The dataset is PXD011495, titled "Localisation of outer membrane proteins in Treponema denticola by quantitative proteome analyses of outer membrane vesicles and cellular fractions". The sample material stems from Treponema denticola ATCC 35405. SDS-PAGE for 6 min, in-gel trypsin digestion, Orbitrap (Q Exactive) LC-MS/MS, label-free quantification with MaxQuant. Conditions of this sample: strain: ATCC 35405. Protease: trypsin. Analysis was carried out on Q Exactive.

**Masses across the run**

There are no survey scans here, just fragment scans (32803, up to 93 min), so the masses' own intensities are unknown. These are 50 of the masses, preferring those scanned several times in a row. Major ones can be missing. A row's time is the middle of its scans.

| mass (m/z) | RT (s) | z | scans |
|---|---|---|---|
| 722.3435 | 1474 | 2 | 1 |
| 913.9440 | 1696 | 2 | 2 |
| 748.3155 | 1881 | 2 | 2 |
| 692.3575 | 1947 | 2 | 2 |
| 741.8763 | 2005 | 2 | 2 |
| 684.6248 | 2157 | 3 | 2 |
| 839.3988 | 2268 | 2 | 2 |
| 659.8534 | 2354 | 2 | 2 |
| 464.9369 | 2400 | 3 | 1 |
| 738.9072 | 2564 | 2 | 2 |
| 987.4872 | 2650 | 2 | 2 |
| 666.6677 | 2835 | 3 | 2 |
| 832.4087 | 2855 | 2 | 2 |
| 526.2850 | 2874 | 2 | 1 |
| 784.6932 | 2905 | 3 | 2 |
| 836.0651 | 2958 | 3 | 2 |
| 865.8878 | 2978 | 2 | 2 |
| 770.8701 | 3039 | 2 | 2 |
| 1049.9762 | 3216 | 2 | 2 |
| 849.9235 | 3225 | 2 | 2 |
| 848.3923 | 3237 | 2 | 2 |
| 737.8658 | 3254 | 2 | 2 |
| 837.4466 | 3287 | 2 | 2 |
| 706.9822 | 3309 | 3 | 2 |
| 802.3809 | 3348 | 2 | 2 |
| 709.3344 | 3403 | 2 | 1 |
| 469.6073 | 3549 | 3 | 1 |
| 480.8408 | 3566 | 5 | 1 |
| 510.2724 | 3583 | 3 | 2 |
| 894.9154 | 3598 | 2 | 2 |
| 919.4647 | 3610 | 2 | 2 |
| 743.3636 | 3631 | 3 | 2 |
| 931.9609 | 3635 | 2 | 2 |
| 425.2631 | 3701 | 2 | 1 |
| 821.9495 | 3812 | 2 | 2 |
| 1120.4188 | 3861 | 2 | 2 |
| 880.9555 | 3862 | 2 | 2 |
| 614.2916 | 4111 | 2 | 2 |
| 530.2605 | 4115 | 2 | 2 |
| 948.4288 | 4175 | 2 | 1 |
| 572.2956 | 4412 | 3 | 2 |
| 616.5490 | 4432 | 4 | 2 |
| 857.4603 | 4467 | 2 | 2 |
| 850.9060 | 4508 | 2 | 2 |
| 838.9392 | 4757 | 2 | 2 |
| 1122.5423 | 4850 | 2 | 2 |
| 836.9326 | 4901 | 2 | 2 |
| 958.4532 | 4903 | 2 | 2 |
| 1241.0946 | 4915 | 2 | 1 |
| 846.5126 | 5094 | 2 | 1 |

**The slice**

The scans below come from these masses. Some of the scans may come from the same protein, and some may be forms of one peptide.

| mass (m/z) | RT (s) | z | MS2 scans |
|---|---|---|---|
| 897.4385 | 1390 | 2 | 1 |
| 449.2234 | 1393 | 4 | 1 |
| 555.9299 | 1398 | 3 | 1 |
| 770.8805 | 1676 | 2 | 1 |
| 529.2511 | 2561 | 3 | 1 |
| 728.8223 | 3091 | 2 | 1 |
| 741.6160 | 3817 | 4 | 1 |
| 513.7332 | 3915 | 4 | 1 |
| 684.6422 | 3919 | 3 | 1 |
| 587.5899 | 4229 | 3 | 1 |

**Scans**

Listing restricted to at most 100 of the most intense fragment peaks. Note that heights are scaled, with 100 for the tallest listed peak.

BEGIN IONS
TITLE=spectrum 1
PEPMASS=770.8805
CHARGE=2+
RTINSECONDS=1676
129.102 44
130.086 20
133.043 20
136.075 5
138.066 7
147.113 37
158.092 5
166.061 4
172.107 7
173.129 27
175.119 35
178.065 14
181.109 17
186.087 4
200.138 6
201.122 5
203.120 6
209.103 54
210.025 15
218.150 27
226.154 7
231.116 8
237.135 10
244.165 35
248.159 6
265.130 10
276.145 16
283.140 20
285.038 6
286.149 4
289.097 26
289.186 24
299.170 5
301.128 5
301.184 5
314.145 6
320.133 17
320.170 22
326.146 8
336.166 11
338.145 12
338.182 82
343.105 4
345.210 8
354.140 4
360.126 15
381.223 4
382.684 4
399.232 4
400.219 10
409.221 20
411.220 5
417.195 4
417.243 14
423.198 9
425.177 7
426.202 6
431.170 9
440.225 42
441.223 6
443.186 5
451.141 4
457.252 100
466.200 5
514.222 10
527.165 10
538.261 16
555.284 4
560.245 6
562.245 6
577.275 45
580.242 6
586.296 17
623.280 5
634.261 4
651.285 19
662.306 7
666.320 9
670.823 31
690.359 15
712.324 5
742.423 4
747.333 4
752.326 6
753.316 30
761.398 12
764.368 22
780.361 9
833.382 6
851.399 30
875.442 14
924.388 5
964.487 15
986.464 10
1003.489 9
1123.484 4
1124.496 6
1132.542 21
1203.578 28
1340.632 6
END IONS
Peak annotations: 147.113 [y(1)], 218.150 [y(2)], 289.186 [y(3)], 417.243 [y(4)], 577.275 [y(5)], 690.359 [y(6)], 761.398 [y(7)], 875.442 [y(8)], 1003.489 [y(9)], 1132.542 [y(10)], 1203.578 [y(11)], 1340.632 [y(12)], 670.823 [y(12)^2], 201.122 [b(2)], 338.182 [b(3)], 409.221 [b(4)], 538.261 [b(5)], 666.320 [b(6)], 780.361 [b(7)], 851.399 [b(8)], 426.202 [b(8)^2], 964.487 [b(9)], 662.306 [b(12)^2], 129.102 [y(1)-18], 130.086 [y(1)-17], 200.138 [y(2)-18], 399.232 [y(4)-18], 400.219 [y(4)-17], 560.245 [y(5)-17], 986.464 [y(9)-17], 320.170 [b(3)-18], 833.382 [b(8)-18], 417.195 [b(8)-18^2], 173.129 [a(2)], 381.223 [a(4)], 158.092 [internal-NA-28], 181.109 [internal-HA-28], 186.087 [internal-NA], 209.103 [internal-HA], 237.135 [internal-VH], 289.097 [internal-C(cam)Q], 299.170 [internal-NAI], 314.145 [internal-QNA], 320.133 [internal-HAE-18], 338.145 [internal-HAE], 431.170 [internal-C(cam)QAA], 443.186 [internal-AEQN], 133.043 [immonium C(cam)]
What it could be:
#1 TVHAEQNAIC(cam)QAAK - 0.99
Protein: Deoxycytidylate deaminase, putative (TDE_2193, Q73KM4)

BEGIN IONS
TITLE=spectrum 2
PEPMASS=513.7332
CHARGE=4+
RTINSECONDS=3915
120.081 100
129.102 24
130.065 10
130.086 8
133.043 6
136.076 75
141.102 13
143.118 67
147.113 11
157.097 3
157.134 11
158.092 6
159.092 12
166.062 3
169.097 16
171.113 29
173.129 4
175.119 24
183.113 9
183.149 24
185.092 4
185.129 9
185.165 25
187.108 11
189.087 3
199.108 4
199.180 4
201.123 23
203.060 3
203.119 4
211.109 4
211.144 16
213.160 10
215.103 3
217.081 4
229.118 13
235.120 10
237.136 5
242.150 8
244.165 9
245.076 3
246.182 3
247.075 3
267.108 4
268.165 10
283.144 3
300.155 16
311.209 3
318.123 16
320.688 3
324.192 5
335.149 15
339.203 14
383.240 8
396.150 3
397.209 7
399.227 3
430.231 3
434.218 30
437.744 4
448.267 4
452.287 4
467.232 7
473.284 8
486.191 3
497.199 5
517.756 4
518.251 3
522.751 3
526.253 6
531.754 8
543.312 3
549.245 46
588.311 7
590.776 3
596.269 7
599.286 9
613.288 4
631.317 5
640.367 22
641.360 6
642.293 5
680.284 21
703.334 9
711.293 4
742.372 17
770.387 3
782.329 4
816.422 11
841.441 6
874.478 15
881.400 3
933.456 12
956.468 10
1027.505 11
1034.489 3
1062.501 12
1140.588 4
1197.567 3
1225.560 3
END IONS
Peak annotations: 175.119 [y(1)], 335.149 [y(2)], 434.218 [y(3)], 549.245 [y(4)], 680.284 [y(5)], 448.267 [b(3)], 933.456 [b(7)], 467.232 [b(7)^2], 1062.501 [b(8)], 531.754 [b(8)^2], 1225.560 [b(9)], 613.288 [b(9)^2], 158.092 [y(1)-17], 318.123 [y(2)-17], 522.751 [b(8)-18^2], 1197.567 [a(9)], 120.081 [immonium F], 133.043 [immonium C(cam)], 136.076 [immonium Y], 159.092 [immonium W]
What it could be:
#1 YKRPSWDEYFMDVC(cam)R - 0.99
Protein: Deoxycytidylate deaminase, putative (TDE_2193, Q73KM4)
Probable second peptide in the scan: GLEVLADVTEEHVK, charge 3, m/z 513.61; its peaks: 147.113 [y(1)], 171.113 [b(2)], 246.182 [y(2)], 300.155 [b(3)], 383.240 [y(3)], 399.227 [b(4)], 742.372 [y(6)], 841.441 [y(7)], 956.468 [y(8)], 1027.505 [y(9)], 1140.588 [y(10)]

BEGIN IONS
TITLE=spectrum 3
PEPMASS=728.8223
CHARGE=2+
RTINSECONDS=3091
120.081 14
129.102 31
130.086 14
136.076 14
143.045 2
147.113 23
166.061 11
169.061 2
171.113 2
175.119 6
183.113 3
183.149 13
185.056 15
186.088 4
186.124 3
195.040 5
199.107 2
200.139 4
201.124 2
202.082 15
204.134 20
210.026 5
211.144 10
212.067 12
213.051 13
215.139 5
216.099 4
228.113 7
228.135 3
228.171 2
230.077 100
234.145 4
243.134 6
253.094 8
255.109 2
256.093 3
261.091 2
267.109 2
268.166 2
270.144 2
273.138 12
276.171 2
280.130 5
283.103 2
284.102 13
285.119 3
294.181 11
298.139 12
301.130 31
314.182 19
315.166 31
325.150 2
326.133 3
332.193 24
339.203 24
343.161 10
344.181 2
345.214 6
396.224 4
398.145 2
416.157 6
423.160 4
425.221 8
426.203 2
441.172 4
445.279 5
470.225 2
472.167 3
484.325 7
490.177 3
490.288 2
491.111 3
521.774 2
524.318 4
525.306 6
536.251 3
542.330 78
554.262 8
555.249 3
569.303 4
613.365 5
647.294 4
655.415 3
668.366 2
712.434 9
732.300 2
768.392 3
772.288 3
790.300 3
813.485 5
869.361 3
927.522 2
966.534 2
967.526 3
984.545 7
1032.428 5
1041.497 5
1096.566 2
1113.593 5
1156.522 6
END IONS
Peak annotations: 147.113 [y(1)], 294.181 [y(2)], 425.221 [y(3)], 554.262 [y(4)], 768.392 [y(6)], 1041.497 [y(9)], 1156.522 [y(10)], 647.294 [y(11)^2], 301.130 [b(2)], 416.157 [b(3)], 790.300 [b(7)], 1032.428 [b(9)], 129.102 [y(1)-18], 130.086 [y(1)-17], 276.171 [y(2)-18], 536.251 [y(4)-18], 398.145 [b(3)-18], 772.288 [b(7)-18], 273.138 [a(2)], 344.181 [internal-TIE], 120.081 [immonium F], 136.076 [immonium Y]
What it could be:
#1 YHDSADTIEMFK - 0.99
Protein: Deoxycytidylate deaminase, putative (TDE_2193, Q73KM4)
Probable second peptide in the scan: DNIEGNTGLPIQGK, charge 2, m/z 728.38; its peaks: 204.134 [y(2)], 230.077 [b(2)], 332.193 [y(3)], 343.161 [b(3)], 445.279 [y(4)], 542.330 [y(5)], 655.415 [y(6)], 712.434 [y(7)], 813.485 [y(8)], 927.522 [y(9)], 984.545 [y(10)], 1113.593 [y(11)]

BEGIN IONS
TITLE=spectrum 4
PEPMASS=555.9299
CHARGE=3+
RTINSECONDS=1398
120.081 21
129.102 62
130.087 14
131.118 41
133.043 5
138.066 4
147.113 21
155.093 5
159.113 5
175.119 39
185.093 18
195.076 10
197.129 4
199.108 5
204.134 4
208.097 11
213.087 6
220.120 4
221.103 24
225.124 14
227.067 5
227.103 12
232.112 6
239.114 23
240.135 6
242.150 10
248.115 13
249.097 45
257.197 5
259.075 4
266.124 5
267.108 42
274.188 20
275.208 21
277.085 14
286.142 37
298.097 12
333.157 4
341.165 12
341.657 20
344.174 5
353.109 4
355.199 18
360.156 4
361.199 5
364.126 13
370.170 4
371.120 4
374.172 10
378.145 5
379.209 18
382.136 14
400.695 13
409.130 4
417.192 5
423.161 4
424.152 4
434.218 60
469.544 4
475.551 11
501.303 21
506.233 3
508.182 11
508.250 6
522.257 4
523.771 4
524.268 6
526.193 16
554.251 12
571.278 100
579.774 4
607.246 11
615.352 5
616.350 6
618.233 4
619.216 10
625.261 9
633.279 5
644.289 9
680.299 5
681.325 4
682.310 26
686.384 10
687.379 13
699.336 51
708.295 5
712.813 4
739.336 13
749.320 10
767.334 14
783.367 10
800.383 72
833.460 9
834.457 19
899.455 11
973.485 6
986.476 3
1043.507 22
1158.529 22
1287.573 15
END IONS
Peak annotations: 175.119 [y(1)], 274.188 [y(2)], 434.218 [y(3)], 571.278 [y(4)], 286.142 [y(4)^2], 699.336 [y(5)], 800.383 [y(6)], 400.695 [y(6)^2], 899.455 [y(7)], 986.476 [y(8)], 1043.507 [y(9)], 522.257 [y(9)^2], 1158.529 [y(10)], 579.774 [y(10)^2], 1287.573 [y(11)], 644.289 [y(11)^2], 712.813 [y(12)^2], 475.551 [y(12)^3], 242.150 [b(2)], 379.209 [b(3)], 508.250 [b(4)], 680.299 [b(6)], 767.334 [b(7)], 417.192 [y(3)-17], 554.251 [y(4)-17], 682.310 [y(5)-17], 341.657 [y(5)-17^2], 225.124 [b(2)-17], 361.199 [b(3)-18], 749.320 [b(7)-18], 739.336 [a(7)], 239.114 [internal-HE-28], 249.097 [internal-HE-18], 266.124 [internal-QH], 267.108 [internal-HE], 298.097 [internal-HC(cam)], 364.126 [internal-HED-18], 382.136 [internal-HED], 133.043 [immonium C(cam)]
What it could be:
#1 LQHEDGSVTQHC(cam)VR - 0.99
Protein: Deoxycytidylate deaminase, putative (TDE_2193, Q73KM4)

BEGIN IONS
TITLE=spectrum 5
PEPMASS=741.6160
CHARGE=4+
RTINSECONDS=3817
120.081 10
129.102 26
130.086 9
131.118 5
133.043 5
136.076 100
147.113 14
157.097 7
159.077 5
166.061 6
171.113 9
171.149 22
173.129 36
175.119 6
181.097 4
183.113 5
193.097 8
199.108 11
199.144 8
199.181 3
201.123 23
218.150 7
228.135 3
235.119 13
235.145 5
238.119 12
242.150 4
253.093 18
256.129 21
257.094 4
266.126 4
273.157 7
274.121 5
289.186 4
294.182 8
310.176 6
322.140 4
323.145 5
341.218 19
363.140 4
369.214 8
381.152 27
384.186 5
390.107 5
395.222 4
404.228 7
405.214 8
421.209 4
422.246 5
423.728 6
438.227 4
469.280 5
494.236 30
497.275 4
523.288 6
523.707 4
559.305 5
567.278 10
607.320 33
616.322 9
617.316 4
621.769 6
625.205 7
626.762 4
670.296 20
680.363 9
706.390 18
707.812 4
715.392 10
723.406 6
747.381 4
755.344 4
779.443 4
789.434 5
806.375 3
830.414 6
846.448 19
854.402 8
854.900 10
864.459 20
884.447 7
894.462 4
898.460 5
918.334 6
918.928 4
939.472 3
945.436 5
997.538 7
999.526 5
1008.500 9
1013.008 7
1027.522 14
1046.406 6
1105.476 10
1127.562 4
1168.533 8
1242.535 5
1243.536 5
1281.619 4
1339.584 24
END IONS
Peak annotations: 147.113 [y(1)], 294.182 [y(2)], 422.246 [y(3)], 559.305 [y(4)], 616.322 [y(5)], 715.392 [y(6)], 830.414 [y(7)], 945.436 [y(8)], 1105.476 [y(9)], 1242.535 [y(10)], 621.769 [y(10)^2], 1339.584 [y(11)], 670.296 [y(11)^2], 755.344 [y(13)^2], 854.402 [y(15)^2], 253.093 [b(2)], 381.152 [b(3)], 494.236 [b(4)], 607.320 [b(5)], 706.390 [b(6)], 404.228 [b(7)^2], 864.459 [b(8)], 1027.522 [b(9)], 129.102 [y(1)-18], 130.086 [y(1)-17], 405.214 [y(3)-17], 363.140 [b(3)-18], 789.434 [b(7)-18], 395.222 [b(7)-18^2], 846.448 [b(8)-18], 423.728 [b(8)-18^2], 999.526 [a(9)], 157.097 [internal-VG], 159.077 [internal-TG], 171.113 [internal-GL], 173.129 [internal-VT-28], 181.097 [internal-PT-18], 183.113 [internal-VT-18], 199.108 [internal-PT], 201.123 [internal-VT], 228.135 [internal-VGA], 235.119 [internal-PH], 238.119 [internal-PTG-18], 242.150 [internal-QI], 256.129 [internal-PTG], 266.126 [internal-HQ], 322.140 [internal-TGY], 323.145 [internal-GHQ], 369.214 [internal-PTGL], 421.209 [internal-VTGY], 625.205 [internal-PHC(cam)DD], 120.081 [immonium F], 133.043 [immonium C(cam)], 136.076 [immonium Y], 854.900 [y(15)^2 isotope], 1243.536 [y(10) isotope]
What it could be:
#1 DHQILVTGYVGAPTGLPHC(cam)DDVGHQFK isolated at M+2 - 0.99
Protein: Deoxycytidylate deaminase, putative (TDE_2193, Q73KM4)

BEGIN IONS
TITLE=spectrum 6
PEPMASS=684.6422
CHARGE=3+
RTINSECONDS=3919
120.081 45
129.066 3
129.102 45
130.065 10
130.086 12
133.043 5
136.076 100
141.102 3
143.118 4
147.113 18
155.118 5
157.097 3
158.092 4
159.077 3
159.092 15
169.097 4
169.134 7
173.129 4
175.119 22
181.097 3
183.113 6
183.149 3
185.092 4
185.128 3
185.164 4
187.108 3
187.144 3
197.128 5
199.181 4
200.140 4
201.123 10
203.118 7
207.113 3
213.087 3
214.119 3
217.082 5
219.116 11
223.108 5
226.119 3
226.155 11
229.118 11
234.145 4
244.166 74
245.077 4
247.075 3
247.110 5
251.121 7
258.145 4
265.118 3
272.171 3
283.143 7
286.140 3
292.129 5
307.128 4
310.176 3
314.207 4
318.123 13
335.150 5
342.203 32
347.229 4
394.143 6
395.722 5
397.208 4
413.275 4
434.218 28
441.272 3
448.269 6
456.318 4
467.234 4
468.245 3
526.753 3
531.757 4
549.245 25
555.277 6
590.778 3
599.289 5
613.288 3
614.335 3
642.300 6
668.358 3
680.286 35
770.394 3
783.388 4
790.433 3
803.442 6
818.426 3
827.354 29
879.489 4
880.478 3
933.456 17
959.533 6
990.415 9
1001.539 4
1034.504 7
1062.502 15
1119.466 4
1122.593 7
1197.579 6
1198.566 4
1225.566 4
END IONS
Same neutral mass as scan 2, in a different charge state and at about the same time. Shared peaks include scan 2's b(8)^2, b(9), b(9)^2, y(1), y(2), y(3), y(4) and y(5).
Peak annotations: 175.119 [y(1)], 335.150 [y(2)], 434.218 [y(3)], 549.245 [y(4)], 680.286 [y(5)], 827.354 [y(6)], 990.415 [y(7)], 1119.466 [y(8)], 448.269 [b(3)], 818.426 [b(6)], 933.456 [b(7)], 467.234 [b(7)^2], 1062.502 [b(8)], 531.757 [b(8)^2], 1225.566 [b(9)], 613.288 [b(9)^2], 158.092 [y(1)-17], 318.123 [y(2)-17], 614.335 [b(5)-18], 790.433 [a(6)], 1034.504 [a(8)], 157.097 [internal-PS-28], 185.092 [internal-PS], 217.082 [internal-DE-28], 245.077 [internal-DE], 247.075 [internal-MD], 394.143 [internal-FMD], 120.081 [immonium F], 133.043 [immonium C(cam)], 136.076 [immonium Y], 159.092 [immonium W]
What it could be:
#1 YKRPSWDEYFMDVC(cam)R - 0.99
Protein: Deoxycytidylate deaminase, putative (TDE_2193, Q73KM4)
Probable second peptide in the scan: GAYQNDEIKHSYIISYADLSASYK, charge 4, m/z 684.83; its peaks: 129.066 [b(2)], 147.113 [y(1)], 292.129 [b(3)], 310.176 [y(2)], 397.208 [y(3)], 468.245 [y(4)], 555.277 [y(5)], 668.358 [y(6)], 783.388 [y(7)]

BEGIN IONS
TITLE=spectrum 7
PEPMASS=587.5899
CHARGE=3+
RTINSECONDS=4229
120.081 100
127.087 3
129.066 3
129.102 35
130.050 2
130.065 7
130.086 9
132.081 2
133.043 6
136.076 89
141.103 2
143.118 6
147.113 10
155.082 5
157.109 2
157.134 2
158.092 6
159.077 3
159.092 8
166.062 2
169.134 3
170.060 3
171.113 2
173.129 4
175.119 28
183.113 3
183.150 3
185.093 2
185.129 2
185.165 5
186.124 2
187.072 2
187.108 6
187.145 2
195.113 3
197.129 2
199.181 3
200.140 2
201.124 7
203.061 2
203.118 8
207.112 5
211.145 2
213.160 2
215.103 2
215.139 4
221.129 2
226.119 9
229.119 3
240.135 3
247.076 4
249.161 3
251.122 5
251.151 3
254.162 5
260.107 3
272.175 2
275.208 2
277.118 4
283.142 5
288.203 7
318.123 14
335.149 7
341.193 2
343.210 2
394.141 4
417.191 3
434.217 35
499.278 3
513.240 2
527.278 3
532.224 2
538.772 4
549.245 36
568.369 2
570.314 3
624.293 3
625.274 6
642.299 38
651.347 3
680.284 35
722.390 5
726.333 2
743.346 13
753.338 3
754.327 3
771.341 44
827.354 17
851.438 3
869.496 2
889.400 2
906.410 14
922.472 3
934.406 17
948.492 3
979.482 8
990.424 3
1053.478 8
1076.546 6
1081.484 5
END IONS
Relative to scan 2, this peptide measures about 291.16 Da lighter. Shared peaks include that scan's y(1), y(2), y(3), y(4) and y(5). Shifted by that mass: scan 2's b(7) to 642.299 (b(5) here), b(8) to 771.341 (b(6) here), b(9) to 934.406 (b(7) here).
Peak annotations: 175.119 [y(1)], 335.149 [y(2)], 434.217 [y(3)], 549.245 [y(4)], 680.284 [y(5)], 827.354 [y(6)], 990.424 [y(7)], 254.162 [b(2)], 341.193 [b(3)], 527.278 [b(4)], 642.299 [b(5)], 771.341 [b(6)], 934.406 [b(7)], 1081.484 [b(8)], 157.109 [y(1)-18], 158.092 [y(1)-17], 318.123 [y(2)-17], 417.191 [y(3)-17], 532.224 [y(4)-17], 624.293 [b(5)-18], 625.274 [b(5)-17], 753.338 [b(6)-18], 499.278 [a(4)], 743.346 [a(6)], 906.410 [a(7)], 1053.478 [a(8)], 185.093 [internal-PS], 187.108 [internal-DV-28], 215.103 [internal-DV], 247.076 [internal-MD], 260.107 [internal-VC(cam)], 394.141 [internal-FMD], 120.081 [immonium F], 133.043 [immonium C(cam)], 136.076 [immonium Y], 159.092 [immonium W]
What it could be:
#1 RPSWDEYFMDVC(cam)R - 0.99
Protein: Deoxycytidylate deaminase, putative (TDE_2193, Q73KM4)

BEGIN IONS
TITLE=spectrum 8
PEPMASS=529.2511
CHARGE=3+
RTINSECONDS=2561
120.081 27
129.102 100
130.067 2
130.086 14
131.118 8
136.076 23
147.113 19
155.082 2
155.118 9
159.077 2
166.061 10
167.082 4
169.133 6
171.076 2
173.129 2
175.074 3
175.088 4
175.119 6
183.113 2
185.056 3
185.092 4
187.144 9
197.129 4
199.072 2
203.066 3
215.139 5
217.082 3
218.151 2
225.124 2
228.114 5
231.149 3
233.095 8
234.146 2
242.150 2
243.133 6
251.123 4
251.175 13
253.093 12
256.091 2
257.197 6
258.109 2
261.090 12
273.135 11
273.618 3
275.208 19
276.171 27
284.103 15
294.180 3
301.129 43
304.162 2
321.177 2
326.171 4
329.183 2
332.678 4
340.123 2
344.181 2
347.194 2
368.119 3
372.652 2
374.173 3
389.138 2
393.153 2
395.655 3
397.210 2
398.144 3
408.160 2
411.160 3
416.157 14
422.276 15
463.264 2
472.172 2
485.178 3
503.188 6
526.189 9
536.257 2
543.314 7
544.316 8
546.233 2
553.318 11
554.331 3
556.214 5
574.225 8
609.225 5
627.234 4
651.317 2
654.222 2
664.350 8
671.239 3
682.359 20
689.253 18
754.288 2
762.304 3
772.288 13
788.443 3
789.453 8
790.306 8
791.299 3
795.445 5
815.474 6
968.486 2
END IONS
Peak annotations: 147.113 [y(1)], 275.208 [y(2)], 422.276 [y(3)], 553.318 [y(4)], 682.359 [y(5)], 795.445 [y(6)], 301.129 [b(2)], 416.157 [b(3)], 503.188 [b(4)], 574.225 [b(5)], 689.253 [b(6)], 790.306 [b(7)], 395.655 [b(7)^2], 129.102 [y(1)-18], 130.086 [y(1)-17], 257.197 [y(2)-18], 664.350 [y(5)-18], 332.678 [y(5)-18^2], 398.144 [b(3)-18], 485.178 [b(4)-18], 556.214 [b(5)-18], 671.239 [b(6)-18], 772.288 [b(7)-18], 273.135 [a(2)], 546.233 [a(5)], 762.304 [a(7)], 159.077 [internal-SA], 185.056 [internal-DS-18], 187.144 [internal-TI-28], 197.129 [internal-TI-18], 199.072 [internal-DT-18], 203.066 [internal-DS], 215.139 [internal-TI], 217.082 [internal-DT], 225.124 [internal-IE-18], 233.095 [internal-EM-28], 243.133 [internal-IE], 253.093 [internal-HD], 261.090 [internal-EM], 276.171 [internal-FK], 326.171 [internal-TIE-18], 340.123 [internal-HDS], 344.181 [internal-TIE], 374.173 [internal-IEM], 408.160 [internal-EMF], 411.160 [internal-HDSA], 536.257 [internal-EMFK], 120.081 [immonium F], 136.076 [immonium Y]
What it could be:
#1 YHDSADTIEMFKK isolated at M+1 - 0.99
Protein: Deoxycytidylate deaminase, putative (TDE_2193, Q73KM4)

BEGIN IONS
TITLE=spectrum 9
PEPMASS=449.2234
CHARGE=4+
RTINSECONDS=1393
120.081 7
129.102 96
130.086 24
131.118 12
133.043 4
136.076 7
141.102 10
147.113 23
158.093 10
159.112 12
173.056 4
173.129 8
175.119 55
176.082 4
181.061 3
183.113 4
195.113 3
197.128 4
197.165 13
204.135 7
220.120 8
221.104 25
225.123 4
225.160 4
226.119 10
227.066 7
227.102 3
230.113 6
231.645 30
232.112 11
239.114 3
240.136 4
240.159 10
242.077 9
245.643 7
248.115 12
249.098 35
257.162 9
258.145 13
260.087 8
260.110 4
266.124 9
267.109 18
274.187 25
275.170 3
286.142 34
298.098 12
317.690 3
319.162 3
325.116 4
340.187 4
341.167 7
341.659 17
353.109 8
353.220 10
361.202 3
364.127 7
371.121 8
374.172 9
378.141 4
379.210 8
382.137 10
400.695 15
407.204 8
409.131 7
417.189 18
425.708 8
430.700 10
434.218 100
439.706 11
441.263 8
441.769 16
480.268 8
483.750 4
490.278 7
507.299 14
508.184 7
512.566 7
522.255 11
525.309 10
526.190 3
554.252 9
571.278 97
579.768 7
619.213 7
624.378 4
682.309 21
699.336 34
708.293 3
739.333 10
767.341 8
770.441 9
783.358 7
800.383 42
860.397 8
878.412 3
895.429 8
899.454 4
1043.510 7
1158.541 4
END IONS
Against scan 4, the neutral mass is about 128.10 Da heavier. Shared peaks include scan 4's y(5), y(6), y(6)^2, y(7), y(9), y(9)^2, y(10) and y(10)^2. Moved by the same mass: that scan's b(3) to 507.299 (b(4) here), b(7) to 895.429 (b(8) here).
Peak annotations: 175.119 [y(1)], 274.187 [y(2)], 434.218 [y(3)], 571.278 [y(4)], 286.142 [y(4)^2], 699.336 [y(5)], 800.383 [y(6)], 400.695 [y(6)^2], 899.454 [y(7)], 1043.510 [y(9)], 522.255 [y(9)^2], 1158.541 [y(10)], 579.768 [y(10)^2], 507.299 [b(4)], 895.429 [b(8)], 158.093 [y(1)-17], 257.162 [y(2)-17], 417.189 [y(3)-17], 554.252 [y(4)-17], 682.309 [y(5)-17], 341.659 [y(5)-17^2], 783.358 [y(6)-17], 225.160 [b(2)-17], 353.220 [b(3)-17], 490.278 [b(4)-17], 245.643 [b(4)-17^2], 439.706 [b(8)-17^2], 173.056 [internal-DG], 230.113 [internal-TQ], 239.114 [internal-HE-28], 242.077 [internal-DGS-18], 249.098 [internal-HE-18], 260.087 [internal-DGS], 266.124 [internal-QH], 267.109 [internal-HE], 298.098 [internal-HC(cam)], 364.127 [internal-HED-18], 379.210 [internal-LQH], 382.137 [internal-HED], 133.043 [immonium C(cam)]
What it could be:
#1 KLQHEDGSVTQHC(cam)VR - 0.99
Protein: Deoxycytidylate deaminase, putative (TDE_2193, Q73KM4)

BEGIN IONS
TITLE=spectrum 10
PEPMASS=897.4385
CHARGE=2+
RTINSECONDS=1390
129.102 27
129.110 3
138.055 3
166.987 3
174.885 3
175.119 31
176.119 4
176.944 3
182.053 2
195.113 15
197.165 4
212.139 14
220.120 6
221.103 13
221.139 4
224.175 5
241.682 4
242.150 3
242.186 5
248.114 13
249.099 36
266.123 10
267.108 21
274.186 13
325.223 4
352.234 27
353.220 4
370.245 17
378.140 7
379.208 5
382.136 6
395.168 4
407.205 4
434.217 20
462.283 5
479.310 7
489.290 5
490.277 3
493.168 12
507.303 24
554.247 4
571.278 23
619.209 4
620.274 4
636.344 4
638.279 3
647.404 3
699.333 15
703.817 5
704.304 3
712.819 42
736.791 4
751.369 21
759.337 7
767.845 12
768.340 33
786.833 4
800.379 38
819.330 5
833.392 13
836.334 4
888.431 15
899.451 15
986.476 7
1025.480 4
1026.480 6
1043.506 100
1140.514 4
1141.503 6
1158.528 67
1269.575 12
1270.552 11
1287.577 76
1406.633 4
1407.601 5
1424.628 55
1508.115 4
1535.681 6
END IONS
The same neutral mass as scan 9, in a different charge state and at about the same time. Shared peaks include scan 9's y(2), y(3), y(4), y(5), y(6), y(7), y(9) and y(10).
Peak annotations: 175.119 [y(1)], 274.186 [y(2)], 434.217 [y(3)], 571.278 [y(4)], 699.333 [y(5)], 800.379 [y(6)], 899.451 [y(7)], 986.476 [y(8)], 1043.506 [y(9)], 1158.528 [y(10)], 1287.577 [y(11)], 1424.628 [y(12)], 712.819 [y(12)^2], 833.392 [y(14)^2], 242.186 [b(2)], 370.245 [b(3)], 507.303 [b(4)], 636.344 [b(5)], 751.369 [b(6)], 554.247 [y(4)-17], 1025.480 [y(9)-18], 1026.480 [y(9)-17], 1140.514 [y(10)-18], 1141.503 [y(10)-17], 1269.575 [y(11)-18], 1270.552 [y(11)-17], 1406.633 [y(12)-18], 1407.601 [y(12)-17], 703.817 [y(12)-18^2], 704.304 [y(12)-17^2], 1535.681 [y(13)-17], 767.845 [y(13)-18^2], 768.340 [y(13)-17^2], 224.175 [b(2)-18], 352.234 [b(3)-18], 353.220 [b(3)-17], 489.290 [b(4)-18], 490.277 [b(4)-17], 479.310 [a(4)], 888.431 [p-18^2], 242.150 [internal-LQ], 249.099 [internal-HE-18], 266.123 [internal-QH], 267.108 [internal-HE], 379.208 [internal-LQH], 382.136 [internal-HED], 395.168 [internal-QHE]
What it could be:
#1 KLQHEDGSVTQHC(cam)VR - 0.99
Protein: Deoxycytidylate deaminase, putative (TDE_2193, Q73KM4)

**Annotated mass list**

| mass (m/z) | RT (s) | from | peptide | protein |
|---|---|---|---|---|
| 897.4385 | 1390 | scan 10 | KLQHEDGSVTQHC(cam)VR | Deoxycytidylate deaminase, putative (Q73KM4) |
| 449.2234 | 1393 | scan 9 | KLQHEDGSVTQHC(cam)VR | Deoxycytidylate deaminase, putative (Q73KM4) |
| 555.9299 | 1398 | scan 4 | LQHEDGSVTQHC(cam)VR | Deoxycytidylate deaminase, putative (Q73KM4) |
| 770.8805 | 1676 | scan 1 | TVHAEQNAIC(cam)QAAK | Deoxycytidylate deaminase, putative (Q73KM4) |
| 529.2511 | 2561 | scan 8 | YHDSADTIEMFKK isolated at M+1 | Deoxycytidylate deaminase, putative (Q73KM4) |
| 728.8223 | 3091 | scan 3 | YHDSADTIEMFK | Deoxycytidylate deaminase, putative (Q73KM4) |
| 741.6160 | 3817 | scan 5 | DHQILVTGYVGAPTGLPHC(cam)DDVGHQFK isolated at M+2 | Deoxycytidylate deaminase, putative (Q73KM4) |
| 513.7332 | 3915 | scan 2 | YKRPSWDEYFMDVC(cam)R | Deoxycytidylate deaminase, putative (Q73KM4) |
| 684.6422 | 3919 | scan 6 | YKRPSWDEYFMDVC(cam)R | Deoxycytidylate deaminase, putative (Q73KM4) |
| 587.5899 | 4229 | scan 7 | RPSWDEYFMDVC(cam)R | Deoxycytidylate deaminase, putative (Q73KM4) |

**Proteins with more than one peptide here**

- Scans 1, 2, 3, 4, 5, 6, 7, 8, 9 and 10: 8 peptides of Deoxycytidylate deaminase, putative (TDE_2193, Q73KM4). These scans cover residues 8-22, 42-97 and 135-147 of its 165 residues.